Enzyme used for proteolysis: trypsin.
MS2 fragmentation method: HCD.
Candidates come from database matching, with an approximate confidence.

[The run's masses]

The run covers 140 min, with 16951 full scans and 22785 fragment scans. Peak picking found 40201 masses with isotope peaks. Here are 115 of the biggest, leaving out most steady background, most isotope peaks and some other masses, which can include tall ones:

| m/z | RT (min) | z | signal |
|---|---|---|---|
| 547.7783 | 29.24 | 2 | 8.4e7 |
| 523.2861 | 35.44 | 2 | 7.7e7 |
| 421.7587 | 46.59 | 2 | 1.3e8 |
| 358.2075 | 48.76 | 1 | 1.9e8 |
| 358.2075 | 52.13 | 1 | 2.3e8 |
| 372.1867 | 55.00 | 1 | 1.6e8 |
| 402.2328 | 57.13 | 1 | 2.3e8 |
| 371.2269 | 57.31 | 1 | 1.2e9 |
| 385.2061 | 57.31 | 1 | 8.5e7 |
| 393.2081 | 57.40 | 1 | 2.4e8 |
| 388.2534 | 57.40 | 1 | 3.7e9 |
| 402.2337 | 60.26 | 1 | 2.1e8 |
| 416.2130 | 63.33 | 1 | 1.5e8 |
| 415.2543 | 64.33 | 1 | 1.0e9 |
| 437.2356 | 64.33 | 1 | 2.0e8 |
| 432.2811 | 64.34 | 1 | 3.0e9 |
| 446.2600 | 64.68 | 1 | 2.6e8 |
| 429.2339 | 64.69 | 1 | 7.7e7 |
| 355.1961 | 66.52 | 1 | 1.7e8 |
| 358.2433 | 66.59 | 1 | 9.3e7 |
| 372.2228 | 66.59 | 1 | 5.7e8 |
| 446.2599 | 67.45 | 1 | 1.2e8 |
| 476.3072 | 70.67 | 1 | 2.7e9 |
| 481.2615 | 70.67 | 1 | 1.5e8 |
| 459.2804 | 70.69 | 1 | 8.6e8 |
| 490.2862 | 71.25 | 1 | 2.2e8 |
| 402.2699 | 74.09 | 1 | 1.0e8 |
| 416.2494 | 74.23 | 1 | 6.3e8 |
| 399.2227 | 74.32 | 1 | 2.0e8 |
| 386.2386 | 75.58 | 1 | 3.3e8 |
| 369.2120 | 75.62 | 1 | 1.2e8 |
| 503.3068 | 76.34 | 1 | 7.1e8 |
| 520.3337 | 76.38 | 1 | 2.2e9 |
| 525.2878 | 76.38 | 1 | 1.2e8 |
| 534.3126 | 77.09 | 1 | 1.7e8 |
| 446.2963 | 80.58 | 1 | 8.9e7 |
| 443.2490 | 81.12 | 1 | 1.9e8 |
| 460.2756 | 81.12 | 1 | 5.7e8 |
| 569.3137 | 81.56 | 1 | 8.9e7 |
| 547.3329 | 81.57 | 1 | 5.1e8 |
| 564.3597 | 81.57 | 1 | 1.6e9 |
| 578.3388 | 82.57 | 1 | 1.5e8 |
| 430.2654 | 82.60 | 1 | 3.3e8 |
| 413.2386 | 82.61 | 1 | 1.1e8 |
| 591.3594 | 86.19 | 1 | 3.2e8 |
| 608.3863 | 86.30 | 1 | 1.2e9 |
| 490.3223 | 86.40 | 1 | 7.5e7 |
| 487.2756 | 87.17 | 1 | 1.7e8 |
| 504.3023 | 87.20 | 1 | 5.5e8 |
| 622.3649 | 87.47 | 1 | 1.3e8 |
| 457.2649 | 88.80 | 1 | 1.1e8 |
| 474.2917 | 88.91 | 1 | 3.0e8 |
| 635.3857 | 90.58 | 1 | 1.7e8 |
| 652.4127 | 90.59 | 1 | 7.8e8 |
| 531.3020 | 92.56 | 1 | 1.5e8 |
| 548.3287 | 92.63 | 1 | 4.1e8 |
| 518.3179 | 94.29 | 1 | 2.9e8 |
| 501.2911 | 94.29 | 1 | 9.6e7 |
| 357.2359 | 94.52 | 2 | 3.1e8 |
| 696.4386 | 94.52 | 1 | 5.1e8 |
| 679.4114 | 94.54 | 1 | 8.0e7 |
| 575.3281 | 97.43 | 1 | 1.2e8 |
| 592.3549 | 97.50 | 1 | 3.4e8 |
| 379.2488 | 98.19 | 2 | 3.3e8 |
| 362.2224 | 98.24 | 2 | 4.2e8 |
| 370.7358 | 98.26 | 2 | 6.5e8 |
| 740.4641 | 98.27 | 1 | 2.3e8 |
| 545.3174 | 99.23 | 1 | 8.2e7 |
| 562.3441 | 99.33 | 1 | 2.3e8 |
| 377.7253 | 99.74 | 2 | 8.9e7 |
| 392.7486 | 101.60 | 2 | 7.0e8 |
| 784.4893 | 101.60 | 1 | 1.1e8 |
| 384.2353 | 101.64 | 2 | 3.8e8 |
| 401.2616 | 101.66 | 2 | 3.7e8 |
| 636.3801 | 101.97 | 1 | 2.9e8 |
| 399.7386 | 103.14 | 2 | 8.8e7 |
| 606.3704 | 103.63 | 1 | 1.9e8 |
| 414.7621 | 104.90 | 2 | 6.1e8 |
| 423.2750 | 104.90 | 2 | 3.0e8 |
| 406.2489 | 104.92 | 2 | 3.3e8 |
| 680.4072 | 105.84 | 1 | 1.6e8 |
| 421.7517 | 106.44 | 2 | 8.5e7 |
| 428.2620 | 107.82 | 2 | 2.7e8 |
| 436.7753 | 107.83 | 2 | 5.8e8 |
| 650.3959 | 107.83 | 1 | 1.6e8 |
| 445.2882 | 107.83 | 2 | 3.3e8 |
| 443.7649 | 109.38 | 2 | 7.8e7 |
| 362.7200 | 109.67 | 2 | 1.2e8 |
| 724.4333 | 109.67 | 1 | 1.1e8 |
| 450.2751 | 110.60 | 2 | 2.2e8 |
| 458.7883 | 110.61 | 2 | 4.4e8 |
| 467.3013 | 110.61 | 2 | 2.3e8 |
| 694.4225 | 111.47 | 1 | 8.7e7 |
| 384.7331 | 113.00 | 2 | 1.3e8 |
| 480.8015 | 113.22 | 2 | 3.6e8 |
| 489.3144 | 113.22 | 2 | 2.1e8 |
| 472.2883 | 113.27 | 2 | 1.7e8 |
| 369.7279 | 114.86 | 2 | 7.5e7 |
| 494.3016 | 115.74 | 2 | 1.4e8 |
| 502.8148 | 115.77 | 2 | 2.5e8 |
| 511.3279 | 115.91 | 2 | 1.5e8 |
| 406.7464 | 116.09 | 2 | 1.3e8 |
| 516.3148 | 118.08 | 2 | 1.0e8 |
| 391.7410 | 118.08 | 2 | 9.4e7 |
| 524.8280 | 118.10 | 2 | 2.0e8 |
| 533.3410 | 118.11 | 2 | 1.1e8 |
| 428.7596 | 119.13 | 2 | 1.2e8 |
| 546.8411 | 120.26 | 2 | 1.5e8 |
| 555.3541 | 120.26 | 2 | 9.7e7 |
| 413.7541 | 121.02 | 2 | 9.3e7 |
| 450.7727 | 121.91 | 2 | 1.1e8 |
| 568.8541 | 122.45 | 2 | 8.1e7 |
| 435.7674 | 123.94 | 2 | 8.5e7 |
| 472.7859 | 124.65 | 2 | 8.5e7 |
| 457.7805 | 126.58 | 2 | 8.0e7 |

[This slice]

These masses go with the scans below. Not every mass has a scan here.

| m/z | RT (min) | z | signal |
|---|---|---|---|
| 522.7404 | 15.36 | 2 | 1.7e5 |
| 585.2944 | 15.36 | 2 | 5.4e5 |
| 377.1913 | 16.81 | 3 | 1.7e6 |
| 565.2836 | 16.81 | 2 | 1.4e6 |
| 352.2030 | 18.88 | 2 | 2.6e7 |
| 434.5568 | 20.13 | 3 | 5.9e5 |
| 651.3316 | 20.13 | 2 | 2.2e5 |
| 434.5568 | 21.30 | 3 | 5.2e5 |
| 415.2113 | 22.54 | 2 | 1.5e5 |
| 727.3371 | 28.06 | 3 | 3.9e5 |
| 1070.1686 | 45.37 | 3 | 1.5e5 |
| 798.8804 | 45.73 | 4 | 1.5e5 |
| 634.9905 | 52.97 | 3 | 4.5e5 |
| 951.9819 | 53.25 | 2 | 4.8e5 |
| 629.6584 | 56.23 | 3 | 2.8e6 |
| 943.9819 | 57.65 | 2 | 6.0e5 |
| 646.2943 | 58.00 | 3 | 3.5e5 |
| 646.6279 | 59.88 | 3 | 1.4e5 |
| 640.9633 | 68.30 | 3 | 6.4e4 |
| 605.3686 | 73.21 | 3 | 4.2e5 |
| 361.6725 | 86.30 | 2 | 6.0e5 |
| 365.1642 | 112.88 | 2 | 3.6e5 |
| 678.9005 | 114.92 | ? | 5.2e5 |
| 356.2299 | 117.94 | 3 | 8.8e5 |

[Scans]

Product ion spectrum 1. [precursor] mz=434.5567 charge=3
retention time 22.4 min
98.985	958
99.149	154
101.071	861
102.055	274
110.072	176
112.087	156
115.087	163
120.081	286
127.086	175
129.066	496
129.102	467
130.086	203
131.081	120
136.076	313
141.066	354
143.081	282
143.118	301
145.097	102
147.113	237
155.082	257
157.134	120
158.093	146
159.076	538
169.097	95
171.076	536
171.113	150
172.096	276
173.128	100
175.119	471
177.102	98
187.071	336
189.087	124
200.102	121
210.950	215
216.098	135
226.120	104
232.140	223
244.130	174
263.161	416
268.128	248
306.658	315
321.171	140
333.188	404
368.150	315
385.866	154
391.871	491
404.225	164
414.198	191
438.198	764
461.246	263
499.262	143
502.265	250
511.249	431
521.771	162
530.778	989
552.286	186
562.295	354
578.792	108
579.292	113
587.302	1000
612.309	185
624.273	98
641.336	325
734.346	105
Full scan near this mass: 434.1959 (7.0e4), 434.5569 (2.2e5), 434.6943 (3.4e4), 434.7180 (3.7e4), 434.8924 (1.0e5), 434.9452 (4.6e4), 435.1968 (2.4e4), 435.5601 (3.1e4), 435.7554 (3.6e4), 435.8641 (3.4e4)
ID: GAP(ox)GLRGDTGATGR, 75%
Peak identities:
a2	101.071
imm(R-NH3)	112.087
b2	129.066
y1-NH3	158.093
y1	175.119
y2	232.140
y3	333.188
y12+++	391.871
y4	404.225
y5	461.246
y10++	502.265
y11-H2O++	521.771
y11++	530.778
y6	562.295
y12-NH3++	578.792
y12-NH3++ iso1	579.292
y12++	587.302
internal P(ox)GLRGD	612.309
y8	734.346

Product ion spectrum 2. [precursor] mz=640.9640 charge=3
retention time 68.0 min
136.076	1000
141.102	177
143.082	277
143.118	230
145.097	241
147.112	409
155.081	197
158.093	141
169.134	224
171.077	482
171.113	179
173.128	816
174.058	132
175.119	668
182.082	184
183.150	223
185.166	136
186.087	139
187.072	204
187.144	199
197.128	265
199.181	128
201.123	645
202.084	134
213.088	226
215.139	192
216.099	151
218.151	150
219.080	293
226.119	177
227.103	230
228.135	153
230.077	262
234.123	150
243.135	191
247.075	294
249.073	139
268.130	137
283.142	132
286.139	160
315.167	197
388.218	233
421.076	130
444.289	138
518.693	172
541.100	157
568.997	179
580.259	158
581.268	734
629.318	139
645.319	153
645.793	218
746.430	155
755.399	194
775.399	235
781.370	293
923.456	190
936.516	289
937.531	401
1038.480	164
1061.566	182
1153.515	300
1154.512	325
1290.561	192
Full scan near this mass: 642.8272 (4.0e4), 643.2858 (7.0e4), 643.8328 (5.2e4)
ID: MDIGTLHDDYSNDVVAR, 99%
Peak identities:
imm(Y)	136.076
y1-NH3	158.093
y1	175.119
a2	219.080
b2	247.075
internal DIG	286.139
y4	444.289
y11++	645.793
y14++	781.370
y8	923.456
y9	1038.480
y10	1153.515
y10 iso1	1154.512
y11	1290.561

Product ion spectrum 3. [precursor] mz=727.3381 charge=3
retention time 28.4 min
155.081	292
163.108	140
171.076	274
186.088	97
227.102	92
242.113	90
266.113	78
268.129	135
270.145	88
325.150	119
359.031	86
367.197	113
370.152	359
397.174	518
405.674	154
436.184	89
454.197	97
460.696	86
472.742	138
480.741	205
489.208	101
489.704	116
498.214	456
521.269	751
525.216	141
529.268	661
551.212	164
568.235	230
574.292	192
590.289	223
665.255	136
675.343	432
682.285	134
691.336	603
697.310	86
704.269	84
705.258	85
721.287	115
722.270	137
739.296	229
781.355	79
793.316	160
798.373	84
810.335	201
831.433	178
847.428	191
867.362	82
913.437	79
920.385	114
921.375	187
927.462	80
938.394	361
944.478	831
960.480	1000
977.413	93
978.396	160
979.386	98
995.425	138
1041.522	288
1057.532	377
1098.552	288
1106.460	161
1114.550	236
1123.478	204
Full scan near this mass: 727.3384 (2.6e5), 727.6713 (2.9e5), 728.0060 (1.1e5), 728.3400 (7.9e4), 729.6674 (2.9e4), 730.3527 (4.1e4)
ID: GAP(ox)GPEGNNGAQGP(ox)P(ox)GVTGNQGAK, 35%
Peak identities:
b3	242.113
internal P(ox)GP	268.129
internal P(ox)GV	270.145
internal P(ox)GPE	397.174
y10++	472.742
y11++	529.268
internal P(ox)GPEGN	568.235
y6	574.292
y7	675.343
b9-NH3	793.316
b9	810.335
y9	831.433
b10	867.362
b11-H2O	920.385
b11-NH3	921.375
y10-NH3	927.462
b11	938.394
y10	944.478
y11	1057.532
b13-NH3	1106.460
y12	1114.550
b13	1123.478

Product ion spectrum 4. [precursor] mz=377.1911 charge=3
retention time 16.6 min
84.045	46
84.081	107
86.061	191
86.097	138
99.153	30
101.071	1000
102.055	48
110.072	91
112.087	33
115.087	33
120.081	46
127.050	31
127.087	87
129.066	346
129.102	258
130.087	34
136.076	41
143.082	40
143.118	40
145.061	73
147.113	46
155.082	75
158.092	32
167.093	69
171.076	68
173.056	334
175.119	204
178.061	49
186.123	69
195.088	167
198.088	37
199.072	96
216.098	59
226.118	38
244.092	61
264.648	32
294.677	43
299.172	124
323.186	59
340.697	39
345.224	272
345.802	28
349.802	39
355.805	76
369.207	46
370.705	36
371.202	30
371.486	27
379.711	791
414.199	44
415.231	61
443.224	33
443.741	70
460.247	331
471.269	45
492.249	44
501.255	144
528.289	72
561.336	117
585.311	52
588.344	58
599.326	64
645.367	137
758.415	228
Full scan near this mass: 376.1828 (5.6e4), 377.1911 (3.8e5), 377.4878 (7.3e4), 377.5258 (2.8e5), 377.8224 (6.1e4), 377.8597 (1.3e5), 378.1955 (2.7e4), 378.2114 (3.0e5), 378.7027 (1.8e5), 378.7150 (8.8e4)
ID: GADGAP(ox)GKDGLR, 90%
Peak identities:
imm(K-NH3)	84.081
imm(L/I)	86.097
a2	101.071
imm(R-NH3)	112.087
b2	129.066
internal P(ox)G-CO	143.082
internal DG-CO	145.061
y1-NH3	158.092
internal P(ox)G	171.076
internal DG	173.056
y1	175.119
internal GK	186.123
a3	216.098
b3	244.092
y5++	294.677
internal P(ox)GK	299.172
y6++	323.186
y3	345.224
y7-H2O++	370.705
y7-NH3++	371.202
y7++	379.711
internal P(ox)GKD	414.199
y8++	415.231
y4-NH3	443.224
y9++	443.741
y4	460.247
y10-H2O++	492.249
y10++	501.255
y5	588.344
y6	645.367
y7	758.415

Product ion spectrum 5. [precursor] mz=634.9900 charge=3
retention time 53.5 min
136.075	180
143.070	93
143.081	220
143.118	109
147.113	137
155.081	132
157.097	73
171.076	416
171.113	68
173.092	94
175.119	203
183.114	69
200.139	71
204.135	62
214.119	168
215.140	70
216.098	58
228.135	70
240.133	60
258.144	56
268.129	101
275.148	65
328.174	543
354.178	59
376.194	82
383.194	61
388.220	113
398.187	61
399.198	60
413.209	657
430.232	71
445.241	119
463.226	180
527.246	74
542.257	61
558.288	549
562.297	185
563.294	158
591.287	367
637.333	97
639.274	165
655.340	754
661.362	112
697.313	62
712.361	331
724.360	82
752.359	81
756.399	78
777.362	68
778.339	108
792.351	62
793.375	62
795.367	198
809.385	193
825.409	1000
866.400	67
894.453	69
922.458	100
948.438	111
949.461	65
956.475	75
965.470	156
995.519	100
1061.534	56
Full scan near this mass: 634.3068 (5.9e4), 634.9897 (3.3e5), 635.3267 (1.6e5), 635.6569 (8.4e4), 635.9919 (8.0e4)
ID: VGP(ox)P(ox)GPSGNIGLP(ox)GPP(ox)GPSGK, 40% or VGPP(ox)GP(ox)SGNIGLP(ox)GPP(ox)GPSGK, 25%
The fragments leave the site open.
Peak identities under the best match:
internal GP(ox)-CO	143.081
internal IG-CO	143.118
y1	147.113
internal GP	155.081
b2	157.097
internal GP(ox)	171.076
internal IG	171.113
internal NI-CO	200.139
y2	204.135
y5-H2O++	214.119
internal NI	228.135
internal P(ox)GP	268.129
y7++	328.174
b4	383.194
y4	388.220
y9++	413.209
y5	445.241
y6	558.288
y7-H2O	637.333
y7	655.340
y8	712.361
b9-H2O	777.362
b9-NH3	778.339
b9	795.367
y9	825.409
b11-NH3	948.438
b11	965.470
y11	995.519
b12-NH3	1061.534

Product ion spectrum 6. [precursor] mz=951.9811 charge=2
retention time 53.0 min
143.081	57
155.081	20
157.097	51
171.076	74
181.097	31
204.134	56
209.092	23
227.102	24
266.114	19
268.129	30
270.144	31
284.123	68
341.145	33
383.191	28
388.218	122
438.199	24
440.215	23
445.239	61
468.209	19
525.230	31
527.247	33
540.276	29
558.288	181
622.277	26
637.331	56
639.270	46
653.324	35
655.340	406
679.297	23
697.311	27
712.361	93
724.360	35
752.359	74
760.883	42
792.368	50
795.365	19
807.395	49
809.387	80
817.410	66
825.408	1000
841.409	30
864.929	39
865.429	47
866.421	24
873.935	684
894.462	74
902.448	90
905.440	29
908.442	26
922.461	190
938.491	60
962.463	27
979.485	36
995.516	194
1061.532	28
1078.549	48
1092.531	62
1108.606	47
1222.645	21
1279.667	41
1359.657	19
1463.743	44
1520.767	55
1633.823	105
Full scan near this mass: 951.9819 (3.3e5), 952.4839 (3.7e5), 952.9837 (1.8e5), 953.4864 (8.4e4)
ID: VGP(ox)P(ox)GPSGNIGLP(ox)GPP(ox)GPSGK, 90%
Peak identities:
internal GP(ox)-CO	143.081
internal GP	155.081
b2	157.097
internal GP(ox)	171.076
y2	204.134
internal P(ox)P(ox)	227.102
internal P(ox)GP	268.129
b3	270.144
internal GP(ox)P(ox)	284.123
internal GP(ox)P(ox)G	341.145
b4	383.191
y4	388.218
internal P(ox)GPP(ox)G	438.199
b5	440.215
y5	445.239
internal P(ox)P(ox)GPS	468.209
internal P(ox)P(ox)GPSG	525.230
y6-H2O	540.276
y6	558.288
y7-H2O	637.331
y7	655.340
y8	712.361
y17++	760.883
b9	795.365
y9-H2O	807.395
y18++	817.410
y9	825.408
y19-H2O++	864.929
y19-NH3++	865.429
y19++	873.935
y20++	902.448
b10	908.442
y10	938.491
y11	995.516
b12-NH3	1061.532
b12	1078.549
y12	1108.606
y13	1222.645
y14	1279.667
y16	1463.743
y17	1520.767
y18	1633.823

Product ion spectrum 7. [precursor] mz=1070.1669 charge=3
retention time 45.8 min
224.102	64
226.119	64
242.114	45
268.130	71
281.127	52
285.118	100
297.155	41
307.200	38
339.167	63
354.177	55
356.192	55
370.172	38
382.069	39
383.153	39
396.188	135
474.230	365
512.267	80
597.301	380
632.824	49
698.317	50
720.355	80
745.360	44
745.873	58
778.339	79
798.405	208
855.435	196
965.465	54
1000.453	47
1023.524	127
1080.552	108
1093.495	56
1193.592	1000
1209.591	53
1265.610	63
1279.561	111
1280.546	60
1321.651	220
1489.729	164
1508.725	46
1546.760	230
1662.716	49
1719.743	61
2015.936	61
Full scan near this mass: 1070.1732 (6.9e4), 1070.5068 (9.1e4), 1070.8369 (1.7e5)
ID: GPSGPP(ox)GP(ox)DGNKGEP(ox)GNVGPAGAP(ox)GPAGPGGIP(ox)GER, 25% or GPSGP(ox)P(ox)GPDGNKGEP(ox)GNVGPAGAP(ox)GPAGPGGIP(ox)GER, 5%
The fragments leave the site open.
Peak identities under the best match:
b3-H2O	224.102
internal GPA	226.119
b3	242.114
internal GPP(ox)	268.130
b4-H2O	281.127
internal P(ox)GN	285.118
internal PAGA	297.155
internal PSGP	339.167
b5	396.188
y4	474.230
y11++	512.267
y13++	597.301
y14++	632.824
y17++	745.360
y8	798.405
y9	855.435
y22++	965.465
y11	1023.524
y12	1080.552
b12	1093.495
y13	1193.592
y28++	1265.610
b14	1279.561
y15	1321.651
y17	1489.729
y18	1546.760
b18	1662.716
b19	1719.743
b23	2015.936

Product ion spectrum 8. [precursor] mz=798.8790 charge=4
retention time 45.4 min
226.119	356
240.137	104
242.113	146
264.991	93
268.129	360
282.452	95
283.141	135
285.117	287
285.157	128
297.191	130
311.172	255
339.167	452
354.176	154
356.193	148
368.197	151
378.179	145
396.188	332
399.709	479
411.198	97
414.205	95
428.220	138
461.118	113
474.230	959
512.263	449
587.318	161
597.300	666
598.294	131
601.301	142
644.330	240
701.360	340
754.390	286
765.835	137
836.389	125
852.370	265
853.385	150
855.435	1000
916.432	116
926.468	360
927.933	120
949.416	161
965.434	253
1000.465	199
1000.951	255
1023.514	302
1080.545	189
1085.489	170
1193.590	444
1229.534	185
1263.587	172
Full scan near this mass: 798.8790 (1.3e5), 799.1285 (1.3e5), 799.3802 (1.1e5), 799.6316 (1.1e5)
ID: GPSGPP(ox)GPDGNKGEP(ox)GNVGPAGAP(ox)GPAGPGGIP(ox)GER, 25%
Peak identities:
internal GPA	226.119
b3	242.113
internal GPP(ox)	268.129
internal GPAG	283.141
internal P(ox)GN	285.117
y5-H2O++	285.157
internal PSGP	339.167
b5-H2O	378.179
b5	396.188
y8++	399.709
y9++	428.220
y4	474.230
y11++	512.263
y5	587.318
y13++	597.300
y6	644.330
y7	701.360
b17-NH3++	765.835
b19++	852.370
y9	855.435
y10	926.468
b21-NH3++	927.933
b11	949.416
b23++	1000.465
y11	1023.514
y12	1080.545
b25++	1085.489
y13	1193.590

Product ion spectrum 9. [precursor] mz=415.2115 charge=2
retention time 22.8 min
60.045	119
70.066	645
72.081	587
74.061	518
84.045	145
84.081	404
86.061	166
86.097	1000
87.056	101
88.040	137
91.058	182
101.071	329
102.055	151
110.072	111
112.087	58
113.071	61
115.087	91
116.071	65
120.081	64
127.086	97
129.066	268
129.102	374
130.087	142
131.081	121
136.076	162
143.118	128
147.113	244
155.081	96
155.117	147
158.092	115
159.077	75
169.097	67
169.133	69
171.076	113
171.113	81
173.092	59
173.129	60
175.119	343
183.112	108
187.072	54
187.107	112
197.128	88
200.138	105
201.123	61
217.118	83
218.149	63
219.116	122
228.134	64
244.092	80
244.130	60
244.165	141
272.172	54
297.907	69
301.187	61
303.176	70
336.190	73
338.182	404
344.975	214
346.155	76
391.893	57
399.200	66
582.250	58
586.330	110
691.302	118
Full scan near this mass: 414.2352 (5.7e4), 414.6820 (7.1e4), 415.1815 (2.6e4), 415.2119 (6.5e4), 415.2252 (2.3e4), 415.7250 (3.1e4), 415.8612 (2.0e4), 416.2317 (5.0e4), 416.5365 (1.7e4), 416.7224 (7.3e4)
ID: none found

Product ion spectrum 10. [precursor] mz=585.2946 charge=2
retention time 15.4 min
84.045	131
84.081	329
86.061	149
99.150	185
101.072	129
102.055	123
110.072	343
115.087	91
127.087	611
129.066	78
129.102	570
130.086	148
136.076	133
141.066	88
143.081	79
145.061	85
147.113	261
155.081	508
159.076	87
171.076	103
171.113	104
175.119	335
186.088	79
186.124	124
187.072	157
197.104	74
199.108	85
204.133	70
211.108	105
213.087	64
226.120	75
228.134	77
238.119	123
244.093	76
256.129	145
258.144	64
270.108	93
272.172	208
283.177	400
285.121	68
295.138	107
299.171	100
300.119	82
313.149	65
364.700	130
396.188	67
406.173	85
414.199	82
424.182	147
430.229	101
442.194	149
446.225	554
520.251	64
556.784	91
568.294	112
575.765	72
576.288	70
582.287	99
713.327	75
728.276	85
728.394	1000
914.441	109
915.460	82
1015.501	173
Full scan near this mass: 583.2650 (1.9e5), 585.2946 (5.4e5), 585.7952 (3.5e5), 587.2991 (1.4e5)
ID: GPTGEPGKP(ox)GEK, 65% or GPTGEP(ox)GKPGEK, 5%
The fragments leave the site open.
Peak identities under the best match:
imm(E-H2O)	84.045
imm(K-NH3)	84.081
imm(E)	102.055
a2	127.087
y1-H2O	129.102
y1-NH3	130.086
internal TG-H2O	141.066
internal P(ox)G-CO	143.081
y1	147.113
b2	155.081
internal TG	159.076
internal P(ox)G	171.076
internal PT-CO	171.113
internal GK	186.124
internal GE	187.072
internal PT	199.108
a3	228.134
b3-H2O	238.119
b3	256.129
y2-H2O	258.144
internal PGK	283.177
b4-H2O	295.138
internal GKP(ox)	299.171
internal P(ox)GE	300.119
b4	313.149
y7++	364.700
a5	414.199
b5-H2O	424.182
b5	442.194
y4	446.225
y11++	556.784
prec-H2O++	576.288
internal PGKP(ox)GE	582.287
y7	728.394
y10	1015.501

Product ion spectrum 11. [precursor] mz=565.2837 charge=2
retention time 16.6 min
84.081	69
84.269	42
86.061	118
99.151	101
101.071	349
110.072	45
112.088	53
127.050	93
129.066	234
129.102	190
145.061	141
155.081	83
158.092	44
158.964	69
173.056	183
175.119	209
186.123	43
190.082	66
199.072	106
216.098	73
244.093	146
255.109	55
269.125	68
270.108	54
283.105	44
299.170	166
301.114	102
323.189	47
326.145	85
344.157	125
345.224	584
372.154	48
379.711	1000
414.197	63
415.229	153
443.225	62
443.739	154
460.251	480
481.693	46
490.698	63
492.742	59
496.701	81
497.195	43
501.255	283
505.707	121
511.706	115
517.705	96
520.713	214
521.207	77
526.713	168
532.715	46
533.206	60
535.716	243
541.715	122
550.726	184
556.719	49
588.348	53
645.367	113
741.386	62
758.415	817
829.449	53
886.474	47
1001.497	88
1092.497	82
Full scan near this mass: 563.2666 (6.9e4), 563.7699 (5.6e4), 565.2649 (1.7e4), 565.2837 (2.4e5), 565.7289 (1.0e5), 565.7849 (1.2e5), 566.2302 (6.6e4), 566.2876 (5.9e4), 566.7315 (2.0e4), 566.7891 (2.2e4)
The same neutral mass as scan 4, at another charge and at about the same time. The peaks in common include that scan's y5, y6, y6++, y7, y7++, y8++, y9++ and y10++.
ID: GADGAP(ox)GKDGLR, 90%
Peak identities:
imm(K-NH3)	84.081
a2	101.071
imm(R-NH3)	112.088
b2	129.066
internal DG-CO	145.061
y1-NH3	158.092
internal DG	173.056
y1	175.119
internal GK	186.123
a3	216.098
b3	244.093
b4-H2O	283.105
internal P(ox)GK	299.170
b4	301.114
y6++	323.189
a5	344.157
y3	345.224
b5	372.154
y7++	379.711
internal P(ox)GKD	414.197
y8++	415.229
y4-NH3	443.225
y9++	443.739
y4	460.251
y10-NH3++	492.742
y10++	501.255
y5	588.348
y6	645.367
y7-NH3	741.386
y7	758.415
y8	829.449
y9	886.474
y10	1001.497

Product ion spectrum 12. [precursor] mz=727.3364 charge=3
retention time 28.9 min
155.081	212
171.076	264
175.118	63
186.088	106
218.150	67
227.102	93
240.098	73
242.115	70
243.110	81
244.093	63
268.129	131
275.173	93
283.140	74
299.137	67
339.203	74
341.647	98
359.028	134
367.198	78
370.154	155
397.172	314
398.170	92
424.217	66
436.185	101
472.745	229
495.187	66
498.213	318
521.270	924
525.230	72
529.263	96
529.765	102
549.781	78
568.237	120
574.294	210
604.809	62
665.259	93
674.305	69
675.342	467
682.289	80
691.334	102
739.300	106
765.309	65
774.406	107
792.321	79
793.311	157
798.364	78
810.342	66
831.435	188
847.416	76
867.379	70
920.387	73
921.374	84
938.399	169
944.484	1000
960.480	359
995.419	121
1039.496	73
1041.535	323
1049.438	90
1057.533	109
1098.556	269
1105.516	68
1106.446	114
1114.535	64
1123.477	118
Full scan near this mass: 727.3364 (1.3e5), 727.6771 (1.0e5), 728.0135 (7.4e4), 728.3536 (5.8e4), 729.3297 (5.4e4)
ID: GAP(ox)GPEGNNGAQGP(ox)P(ox)GVTGNQGAK, 70%
Peak identities:
y2	218.150
b3	242.115
internal NGA	243.110
internal P(ox)GP	268.129
y3	275.173
b4	299.137
internal P(ox)GPE	397.172
internal PEGN	398.170
y10++	472.745
b6	525.230
y11++	529.263
y11++ iso1	529.765
internal P(ox)GPEGN	568.237
y6	574.294
y7	675.342
y8	774.406
b9-H2O	792.321
b9-NH3	793.311
b9	810.342
y9	831.435
b11-H2O	920.387
b11-NH3	921.374
b11	938.399
y10	944.484
b12-NH3	1049.438
y11	1057.533
b13-NH3	1106.446
y12	1114.535
b13	1123.477

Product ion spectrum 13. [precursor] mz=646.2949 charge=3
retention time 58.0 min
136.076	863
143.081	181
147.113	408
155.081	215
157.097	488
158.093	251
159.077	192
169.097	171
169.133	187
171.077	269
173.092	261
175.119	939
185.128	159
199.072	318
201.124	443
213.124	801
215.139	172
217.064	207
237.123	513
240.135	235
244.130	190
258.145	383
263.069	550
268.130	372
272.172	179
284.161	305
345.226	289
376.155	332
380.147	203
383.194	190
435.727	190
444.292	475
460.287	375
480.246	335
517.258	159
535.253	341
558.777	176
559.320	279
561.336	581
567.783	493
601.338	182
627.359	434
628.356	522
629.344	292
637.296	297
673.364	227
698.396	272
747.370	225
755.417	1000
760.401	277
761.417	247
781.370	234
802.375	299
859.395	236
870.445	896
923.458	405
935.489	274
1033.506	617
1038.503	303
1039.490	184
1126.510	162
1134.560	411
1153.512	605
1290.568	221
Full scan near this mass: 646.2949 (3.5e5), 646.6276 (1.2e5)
Against scan 2, the neutral mass is about 15.99 Da heavier. The peaks in common include scan 2's y1, y4, y8, y10, y11 and y14++. Shifted by that mass: that scan's b2 to 263.069.
ID: M(ox)DIGTLHDDYSNDVVAR, 99%
Peak identities:
imm(Y)	136.076
y1-NH3	158.093
y1	175.119
b2-CH4SO	199.072
b2	263.069
y3	345.226
b3	376.155
y4	444.292
y5	559.320
y6	673.364
y7	760.401
y14++	781.370
y8	923.458
y10	1153.512
y11	1290.568

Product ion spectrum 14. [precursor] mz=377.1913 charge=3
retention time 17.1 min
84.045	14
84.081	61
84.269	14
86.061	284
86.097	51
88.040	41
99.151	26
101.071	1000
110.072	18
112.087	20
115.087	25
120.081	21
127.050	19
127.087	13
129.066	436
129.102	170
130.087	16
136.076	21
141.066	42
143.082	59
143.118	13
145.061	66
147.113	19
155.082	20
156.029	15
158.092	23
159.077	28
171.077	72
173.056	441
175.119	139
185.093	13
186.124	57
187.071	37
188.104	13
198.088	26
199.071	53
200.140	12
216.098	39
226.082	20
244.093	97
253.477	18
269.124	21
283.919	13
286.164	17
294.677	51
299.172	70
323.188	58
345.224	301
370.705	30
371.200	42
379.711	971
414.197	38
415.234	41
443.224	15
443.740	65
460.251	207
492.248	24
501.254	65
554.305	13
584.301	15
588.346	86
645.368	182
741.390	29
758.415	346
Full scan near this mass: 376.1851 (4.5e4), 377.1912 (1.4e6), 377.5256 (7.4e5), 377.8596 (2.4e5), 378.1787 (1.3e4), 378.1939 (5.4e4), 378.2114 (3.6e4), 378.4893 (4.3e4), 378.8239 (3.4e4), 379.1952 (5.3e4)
Same precursor as scan 4. The peaks in common include that scan's y5++, y6, y6++, y7, y7++, y8++, y9++ and y10++.
ID: GADGAP(ox)GKDGLR, 90%
Peak identities:
imm(K-NH3)	84.081
imm(L/I)	86.097
imm(D)	88.040
a2	101.071
imm(R-NH3)	112.087
b2	129.066
internal P(ox)G-CO	143.082
internal DG-CO	145.061
y1-NH3	158.092
internal AD-CO	159.077
internal P(ox)G	171.077
internal DG	173.056
y1	175.119
internal AP(ox)	185.093
internal GK	186.124
internal AD	187.071
a3	216.098
b3-H2O	226.082
b3	244.093
y5-NH3++	286.164
y5++	294.677
internal P(ox)GK	299.172
y6++	323.188
y3	345.224
y7-H2O++	370.705
y7-NH3++	371.200
y7++	379.711
internal P(ox)GKD	414.197
y8++	415.234
y4-NH3	443.224
y9++	443.740
y4	460.251
y10-H2O++	492.248
y10++	501.254
internal P(ox)GKDGL	584.301
y5	588.346
y6	645.368
y7-NH3	741.390
y7	758.415

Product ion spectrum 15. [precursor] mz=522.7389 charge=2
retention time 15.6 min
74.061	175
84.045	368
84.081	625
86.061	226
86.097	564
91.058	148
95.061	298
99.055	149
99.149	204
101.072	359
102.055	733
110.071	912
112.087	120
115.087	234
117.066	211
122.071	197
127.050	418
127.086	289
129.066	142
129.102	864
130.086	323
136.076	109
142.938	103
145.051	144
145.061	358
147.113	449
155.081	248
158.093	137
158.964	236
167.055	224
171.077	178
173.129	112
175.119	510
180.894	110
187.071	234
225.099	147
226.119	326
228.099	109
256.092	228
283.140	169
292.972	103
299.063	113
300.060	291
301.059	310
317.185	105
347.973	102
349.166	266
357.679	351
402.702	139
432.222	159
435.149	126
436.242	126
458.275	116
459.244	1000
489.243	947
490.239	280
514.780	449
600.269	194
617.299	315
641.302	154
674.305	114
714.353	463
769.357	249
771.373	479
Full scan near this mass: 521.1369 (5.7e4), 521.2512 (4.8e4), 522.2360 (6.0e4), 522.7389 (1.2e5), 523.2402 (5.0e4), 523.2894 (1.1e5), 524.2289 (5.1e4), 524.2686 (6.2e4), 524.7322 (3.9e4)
ID: GSEGPQGARGE, 99%
Peak identities:
imm(E-H2O)	84.045
imm(Q)	101.072
imm(E)	102.055
imm(R-NH3)	112.087
a2	117.066
b2-H2O	127.050
b2	145.061
y2-H2O	187.071
b3-H2O	256.092
internal GPQ	283.140
y7-NH3++	349.166
y7++	357.679
y4	432.222
y5	489.243
y6-NH3	600.269
y6	617.299
y7	714.353
y8	771.373

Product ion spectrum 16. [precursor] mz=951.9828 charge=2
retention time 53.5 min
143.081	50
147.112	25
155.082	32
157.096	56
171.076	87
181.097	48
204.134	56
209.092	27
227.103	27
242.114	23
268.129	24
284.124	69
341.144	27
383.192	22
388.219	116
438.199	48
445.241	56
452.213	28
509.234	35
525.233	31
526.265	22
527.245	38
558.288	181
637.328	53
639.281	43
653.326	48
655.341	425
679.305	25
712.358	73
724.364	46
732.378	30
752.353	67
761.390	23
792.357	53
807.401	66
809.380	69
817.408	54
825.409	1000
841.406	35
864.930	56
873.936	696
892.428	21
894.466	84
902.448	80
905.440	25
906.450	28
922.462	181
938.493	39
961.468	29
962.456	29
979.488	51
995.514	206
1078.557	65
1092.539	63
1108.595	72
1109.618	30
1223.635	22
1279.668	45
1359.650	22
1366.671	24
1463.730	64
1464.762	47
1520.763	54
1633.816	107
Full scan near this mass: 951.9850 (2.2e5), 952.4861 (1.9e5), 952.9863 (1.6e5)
The same precursor as scan 6. The peaks in common include that scan's y12, y14, y16, y17, y18, y18++, y19++ and y20++.
ID: VGP(ox)P(ox)GPSGNIGLP(ox)GPP(ox)GPSGK, 90%
Peak identities:
internal GP(ox)-CO	143.081
y1	147.112
internal GP	155.082
b2	157.096
internal GP(ox)	171.076
y2	204.134
internal P(ox)P(ox)	227.103
internal GPS	242.114
internal P(ox)GP	268.129
internal GP(ox)P(ox)	284.124
internal GP(ox)P(ox)G	341.144
b4	383.192
y4	388.219
internal P(ox)GPP(ox)G	438.199
y5	445.241
internal PP(ox)GPS	452.213
internal PP(ox)GPSG	509.234
internal P(ox)P(ox)GPSG	525.233
internal PSGNIG	526.265
y6	558.288
y7-H2O	637.328
y7	655.341
y8	712.358
y16++	732.378
y9-H2O	807.401
y18++	817.408
y9	825.409
y19-H2O++	864.930
y19++	873.936
y20++	902.448
y10	938.493
y11	995.514
b12	1078.557
y12	1108.595
y14	1279.668
y16	1463.730
y17	1520.763
y18	1633.816

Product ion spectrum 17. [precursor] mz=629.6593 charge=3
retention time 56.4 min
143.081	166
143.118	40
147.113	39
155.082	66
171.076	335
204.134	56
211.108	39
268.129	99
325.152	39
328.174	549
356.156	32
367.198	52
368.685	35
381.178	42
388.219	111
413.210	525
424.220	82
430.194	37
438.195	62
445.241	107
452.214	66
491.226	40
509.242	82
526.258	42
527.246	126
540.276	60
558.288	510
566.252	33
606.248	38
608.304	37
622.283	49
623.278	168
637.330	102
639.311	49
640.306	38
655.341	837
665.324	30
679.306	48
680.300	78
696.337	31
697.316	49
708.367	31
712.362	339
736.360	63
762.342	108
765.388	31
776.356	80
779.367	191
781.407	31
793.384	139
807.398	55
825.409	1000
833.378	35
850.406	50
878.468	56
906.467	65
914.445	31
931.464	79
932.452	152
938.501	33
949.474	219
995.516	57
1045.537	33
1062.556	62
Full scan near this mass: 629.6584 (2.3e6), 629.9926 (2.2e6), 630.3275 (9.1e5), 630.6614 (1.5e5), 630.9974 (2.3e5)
Compared with scan 6, this peptide measures about 15.99 Da lighter. Shared peaks include scan 6's y4, y5, y6, y7, y8, y9, y10 and y11. Moved by the same mass: that scan's b4 to 367.198, b5 to 424.220, b9 to 779.367, b12 to 1062.556.
ID: VGPP(ox)GPSGNIGLP(ox)GPP(ox)GPSGK, 65%
Peak identities:
internal P(ox)G-CO	143.081
y1	147.113
internal GP	155.082
internal P(ox)G	171.076
y2	204.134
internal PP(ox)	211.108
internal GPP(ox)	268.129
internal GPP(ox)G	325.152
y7++	328.174
internal PSGN	356.156
b4	367.198
internal P(ox)GPP(ox)	381.178
y4	388.219
y9++	413.210
b5	424.220
internal P(ox)GPP(ox)G	438.195
y5	445.241
internal PP(ox)GPS	452.214
y6-H2O	540.276
y6	558.288
b7	608.304
y7-H2O	637.330
y7	655.341
b8	665.324
y8	712.362
b9-NH3	762.342
b9	779.367
y9-H2O	807.398
y9	825.409
b11-H2O	931.464
b11-NH3	932.452
y10	938.501
b11	949.474
y11	995.516
b12-NH3	1045.537
b12	1062.556

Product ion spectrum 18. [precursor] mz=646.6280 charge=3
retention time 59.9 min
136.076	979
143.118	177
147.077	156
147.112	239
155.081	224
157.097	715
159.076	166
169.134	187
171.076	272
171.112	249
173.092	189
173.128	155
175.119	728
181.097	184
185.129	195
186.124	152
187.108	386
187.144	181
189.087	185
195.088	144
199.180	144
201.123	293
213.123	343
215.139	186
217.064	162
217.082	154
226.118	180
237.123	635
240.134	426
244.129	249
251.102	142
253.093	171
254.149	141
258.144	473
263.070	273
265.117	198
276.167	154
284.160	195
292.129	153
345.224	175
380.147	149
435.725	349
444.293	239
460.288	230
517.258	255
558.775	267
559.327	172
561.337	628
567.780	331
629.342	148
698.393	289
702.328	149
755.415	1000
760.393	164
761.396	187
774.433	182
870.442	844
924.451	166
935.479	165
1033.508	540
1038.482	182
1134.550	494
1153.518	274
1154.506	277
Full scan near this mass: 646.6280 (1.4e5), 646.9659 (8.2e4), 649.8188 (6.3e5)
ID: M(ox)DIGTLHDDYSNDVVAR with an M+1 precursor, 99%
Peak identities:
imm(Y)	136.076
y1	175.119
b2	263.070
y3	345.224
y4	444.293
y5	559.327
y12++	702.328
y7	760.393
y7 iso1	761.396
y9	1038.482
y10	1153.518

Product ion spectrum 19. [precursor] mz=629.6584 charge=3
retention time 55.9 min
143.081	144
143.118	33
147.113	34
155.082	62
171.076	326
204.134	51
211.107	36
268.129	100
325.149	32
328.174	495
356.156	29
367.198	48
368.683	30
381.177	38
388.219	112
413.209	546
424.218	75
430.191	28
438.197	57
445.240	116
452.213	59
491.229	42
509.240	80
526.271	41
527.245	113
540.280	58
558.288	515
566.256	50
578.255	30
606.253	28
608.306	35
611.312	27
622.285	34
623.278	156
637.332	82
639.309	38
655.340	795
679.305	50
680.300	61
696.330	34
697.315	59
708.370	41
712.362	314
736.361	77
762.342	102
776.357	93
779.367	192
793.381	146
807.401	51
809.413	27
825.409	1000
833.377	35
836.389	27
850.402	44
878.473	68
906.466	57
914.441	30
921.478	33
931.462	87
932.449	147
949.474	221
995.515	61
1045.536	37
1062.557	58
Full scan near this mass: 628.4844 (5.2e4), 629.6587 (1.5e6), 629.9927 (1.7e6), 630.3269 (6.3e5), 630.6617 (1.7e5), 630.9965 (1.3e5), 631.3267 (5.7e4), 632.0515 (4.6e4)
Relative to scan 6, the neutral mass is about 15.99 Da lighter. The peaks in common include scan 6's y2, y4, y5, y6, y7, y8, y9 and y11. Moved by the same mass: that scan's b4 to 367.198, b5 to 424.218, b9 to 779.367, b12 to 1062.557.
ID: VGPP(ox)GPSGNIGLP(ox)GPP(ox)GPSGK, 55% or VGP(ox)PGPSGNIGLP(ox)GPP(ox)GPSGK, 15%
The fragments leave the site open.
Peak identities under the best match:
internal P(ox)G-CO	143.081
y1	147.113
internal GP	155.082
internal P(ox)G	171.076
y2	204.134
internal PP(ox)	211.107
internal GPP(ox)	268.129
internal GPP(ox)G	325.149
y7++	328.174
internal PSGN	356.156
b4	367.198
internal P(ox)GPP(ox)	381.177
y4	388.219
y9++	413.209
b5	424.218
internal P(ox)GPP(ox)G	438.197
y5	445.240
internal PP(ox)GPS	452.213
y6-H2O	540.280
y6	558.288
b7	608.306
y7-H2O	637.332
y7	655.340
y8	712.362
b9-NH3	762.342
b9	779.367
y9-H2O	807.401
y9	825.409
a11	921.478
b11-H2O	931.462
b11-NH3	932.449
b11	949.474
y11	995.515
b12-NH3	1045.536
b12	1062.557

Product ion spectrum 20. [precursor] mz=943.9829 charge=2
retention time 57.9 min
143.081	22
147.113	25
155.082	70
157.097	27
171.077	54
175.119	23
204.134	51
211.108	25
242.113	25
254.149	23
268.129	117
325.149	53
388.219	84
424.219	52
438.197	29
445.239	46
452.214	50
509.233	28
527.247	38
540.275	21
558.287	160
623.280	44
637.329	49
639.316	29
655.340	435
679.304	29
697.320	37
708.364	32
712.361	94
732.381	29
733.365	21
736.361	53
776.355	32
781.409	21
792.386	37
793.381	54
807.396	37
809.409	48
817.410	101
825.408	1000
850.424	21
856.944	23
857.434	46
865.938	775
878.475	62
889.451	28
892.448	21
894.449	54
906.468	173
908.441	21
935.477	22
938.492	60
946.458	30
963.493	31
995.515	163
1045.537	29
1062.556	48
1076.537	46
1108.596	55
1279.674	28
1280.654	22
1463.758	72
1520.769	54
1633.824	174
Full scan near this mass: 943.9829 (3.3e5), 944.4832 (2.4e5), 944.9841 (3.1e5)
Against scan 6, this peptide measures about 16.00 Da lighter. Recurring here: scan 6's y9, y10, y11, y12, y16, y17, y18 and y18++. Shifted by that mass, divided by the ion's charge: scan 6's b3 to 254.149, b5 to 424.219, b10 to 892.448, b12 to 1062.556, y19++ to 865.938.
ID: VGPP(ox)GPSGNIGLP(ox)GPP(ox)GPSGK, 90%
Peak identities:
internal P(ox)G-CO	143.081
y1	147.113
internal GP	155.082
b2	157.097
internal P(ox)G	171.077
y2	204.134
internal PP(ox)	211.108
internal GPS	242.113
b3	254.149
internal GPP(ox)	268.129
internal GPP(ox)G	325.149
y4	388.219
b5	424.219
internal P(ox)GPP(ox)G	438.197
y5	445.239
internal PP(ox)GPS	452.214
internal PP(ox)GPSG	509.233
y6-H2O	540.275
y6	558.287
y7-H2O	637.329
y7	655.340
y8	712.361
y16++	732.381
y9-H2O	807.396
y18++	817.410
y9	825.408
y19++	865.938
b10	892.448
y20++	894.449
prec-NH3++	935.477
y10	938.492
y11	995.515
b12-NH3	1045.537
b12	1062.556
y12	1108.596
y16	1463.758
y17	1520.769
y18	1633.824

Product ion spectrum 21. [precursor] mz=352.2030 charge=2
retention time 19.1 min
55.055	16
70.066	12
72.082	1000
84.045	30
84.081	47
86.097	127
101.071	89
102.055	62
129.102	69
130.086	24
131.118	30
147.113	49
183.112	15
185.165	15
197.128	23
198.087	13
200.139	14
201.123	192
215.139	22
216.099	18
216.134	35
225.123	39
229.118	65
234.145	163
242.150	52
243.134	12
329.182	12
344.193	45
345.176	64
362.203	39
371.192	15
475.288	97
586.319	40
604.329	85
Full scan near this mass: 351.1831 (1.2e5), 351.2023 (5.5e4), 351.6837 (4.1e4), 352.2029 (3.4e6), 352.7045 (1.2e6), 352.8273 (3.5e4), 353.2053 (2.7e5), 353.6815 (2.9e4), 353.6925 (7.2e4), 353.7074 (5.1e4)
ID: VSGTP(ox)VK, 45% or VEGITGK, 5%
More than one peptide fits the precursor and some of the fragments.
Peak identities under the best match:
imm(P)	70.066
imm(V)	72.082
imm(K-NH3)	84.081
y1-H2O	129.102
y1-NH3	130.086
y1	147.113
a3	216.134
b4	345.176
internal GTP(ox)V	371.192
y6-H2O	586.319
y6	604.329

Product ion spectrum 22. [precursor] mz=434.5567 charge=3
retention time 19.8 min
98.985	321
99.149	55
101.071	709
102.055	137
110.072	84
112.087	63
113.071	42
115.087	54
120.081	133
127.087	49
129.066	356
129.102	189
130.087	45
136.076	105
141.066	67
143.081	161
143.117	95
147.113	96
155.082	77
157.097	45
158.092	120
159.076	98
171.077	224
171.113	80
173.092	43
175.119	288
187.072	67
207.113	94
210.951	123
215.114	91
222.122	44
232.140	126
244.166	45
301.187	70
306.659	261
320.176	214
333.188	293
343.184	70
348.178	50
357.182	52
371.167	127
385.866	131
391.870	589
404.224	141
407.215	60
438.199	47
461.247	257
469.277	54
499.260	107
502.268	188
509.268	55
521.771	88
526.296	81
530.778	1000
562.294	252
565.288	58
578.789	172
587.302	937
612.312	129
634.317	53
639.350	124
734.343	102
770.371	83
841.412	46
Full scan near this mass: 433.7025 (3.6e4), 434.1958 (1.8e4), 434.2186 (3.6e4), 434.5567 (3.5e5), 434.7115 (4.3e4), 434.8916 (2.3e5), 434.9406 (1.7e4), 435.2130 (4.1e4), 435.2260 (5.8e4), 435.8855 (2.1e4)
ID: GAP(ox)GLRGDTGATGR, 90%
Peak identities:
a2	101.071
imm(R-NH3)	112.087
b2	129.066
internal TG-H2O	141.066
internal P(ox)G-CO	143.081
internal GL-CO	143.117
internal AT-H2O	155.082
y1-NH3	158.092
internal TG	159.076
internal P(ox)G	171.077
internal GL	171.113
internal AT	173.092
y1	175.119
y2-NH3	215.114
y5-H2O++	222.122
y2	232.140
y3	333.188
y12+++	391.870
y4	404.224
y5	461.247
y10++	502.268
y11-H2O++	521.771
y11++	530.778
y6	562.294
y12-NH3++	578.789
y12++	587.302
internal P(ox)GLRGD	612.312
y8	734.343
b9	841.412

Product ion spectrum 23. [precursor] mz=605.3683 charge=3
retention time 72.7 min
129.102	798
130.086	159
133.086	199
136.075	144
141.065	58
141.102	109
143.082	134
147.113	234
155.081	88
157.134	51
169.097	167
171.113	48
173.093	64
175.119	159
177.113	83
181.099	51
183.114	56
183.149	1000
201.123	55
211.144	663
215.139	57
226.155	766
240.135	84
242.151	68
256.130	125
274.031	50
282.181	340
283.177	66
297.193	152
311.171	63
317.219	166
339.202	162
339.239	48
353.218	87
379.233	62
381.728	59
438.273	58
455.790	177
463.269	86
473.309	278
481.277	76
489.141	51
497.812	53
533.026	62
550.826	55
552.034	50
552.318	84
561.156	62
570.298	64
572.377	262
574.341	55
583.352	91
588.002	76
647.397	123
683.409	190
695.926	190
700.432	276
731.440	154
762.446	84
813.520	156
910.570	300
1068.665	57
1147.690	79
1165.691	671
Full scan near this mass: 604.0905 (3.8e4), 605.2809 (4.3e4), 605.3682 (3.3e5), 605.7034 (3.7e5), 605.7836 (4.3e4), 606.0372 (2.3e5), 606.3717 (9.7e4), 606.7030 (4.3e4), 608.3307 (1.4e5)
ID: AAPLAPKPGTPLQVGVGLK, 99%
Peak identities:
y1-H2O	129.102
y1-NH3	130.086
b2	143.082
y1	147.113
b3	240.135
internal PGT	256.130
internal APL	282.181
internal KPG	283.177
internal APK	297.193
y3	317.219
internal PLQ	339.202
b4	353.218
internal PLAP	379.233
internal PLQV	438.273
y9++	455.790
y5	473.309
internal PKPGT	481.277
y6	572.377
y12-H2O++	574.341
y12++	583.352
y13++	647.397
y7-NH3	683.409
y14++	695.926
y7	700.432
y15++	731.440
y8	813.520
y9	910.570
y12-H2O	1147.690
y12	1165.691

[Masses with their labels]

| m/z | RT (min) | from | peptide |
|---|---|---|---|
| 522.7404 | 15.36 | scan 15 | GSEGPQGARGE |
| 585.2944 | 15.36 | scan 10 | GPTGEPGKP(ox)GEK (uncertain) |
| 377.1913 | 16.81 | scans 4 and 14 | GADGAP(ox)GKDGLR |
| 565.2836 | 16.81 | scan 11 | GADGAP(ox)GKDGLR |
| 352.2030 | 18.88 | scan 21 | VSGTP(ox)VK (only a guess) |
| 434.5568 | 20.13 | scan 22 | GAP(ox)GLRGDTGATGR |
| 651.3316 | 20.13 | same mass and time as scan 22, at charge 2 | GAP(ox)GLRGDTGATGR |
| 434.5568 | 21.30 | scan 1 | GAP(ox)GLRGDTGATGR (uncertain) |
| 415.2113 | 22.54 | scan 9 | unknown |
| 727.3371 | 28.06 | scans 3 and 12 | GAP(ox)GPEGNNGAQGP(ox)P(ox)GVTGNQGAK (uncertain) |
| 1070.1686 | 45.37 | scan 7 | GPSGPP(ox)GP(ox)DGNKGEP(ox)GNVGPAGAP(ox)GPAGPGGIP(ox)GER (only a guess) |
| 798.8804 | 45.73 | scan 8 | GPSGPP(ox)GPDGNKGEP(ox)GNVGPAGAP(ox)GPAGPGGIP(ox)GER (only a guess) |
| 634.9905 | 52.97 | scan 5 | VGP(ox)P(ox)GPSGNIGLP(ox)GPP(ox)GPSGK (only a guess) |
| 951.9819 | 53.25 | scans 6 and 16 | VGP(ox)P(ox)GPSGNIGLP(ox)GPP(ox)GPSGK |
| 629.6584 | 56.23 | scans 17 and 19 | VGPP(ox)GPSGNIGLP(ox)GPP(ox)GPSGK (uncertain) |
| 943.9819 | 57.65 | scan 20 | VGPP(ox)GPSGNIGLP(ox)GPP(ox)GPSGK |
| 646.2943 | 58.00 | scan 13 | M(ox)DIGTLHDDYSNDVVAR |
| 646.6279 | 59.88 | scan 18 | M(ox)DIGTLHDDYSNDVVAR with an M+1 precursor |
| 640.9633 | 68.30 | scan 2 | MDIGTLHDDYSNDVVAR |
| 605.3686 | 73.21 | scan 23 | AAPLAPKPGTPLQVGVGLK |
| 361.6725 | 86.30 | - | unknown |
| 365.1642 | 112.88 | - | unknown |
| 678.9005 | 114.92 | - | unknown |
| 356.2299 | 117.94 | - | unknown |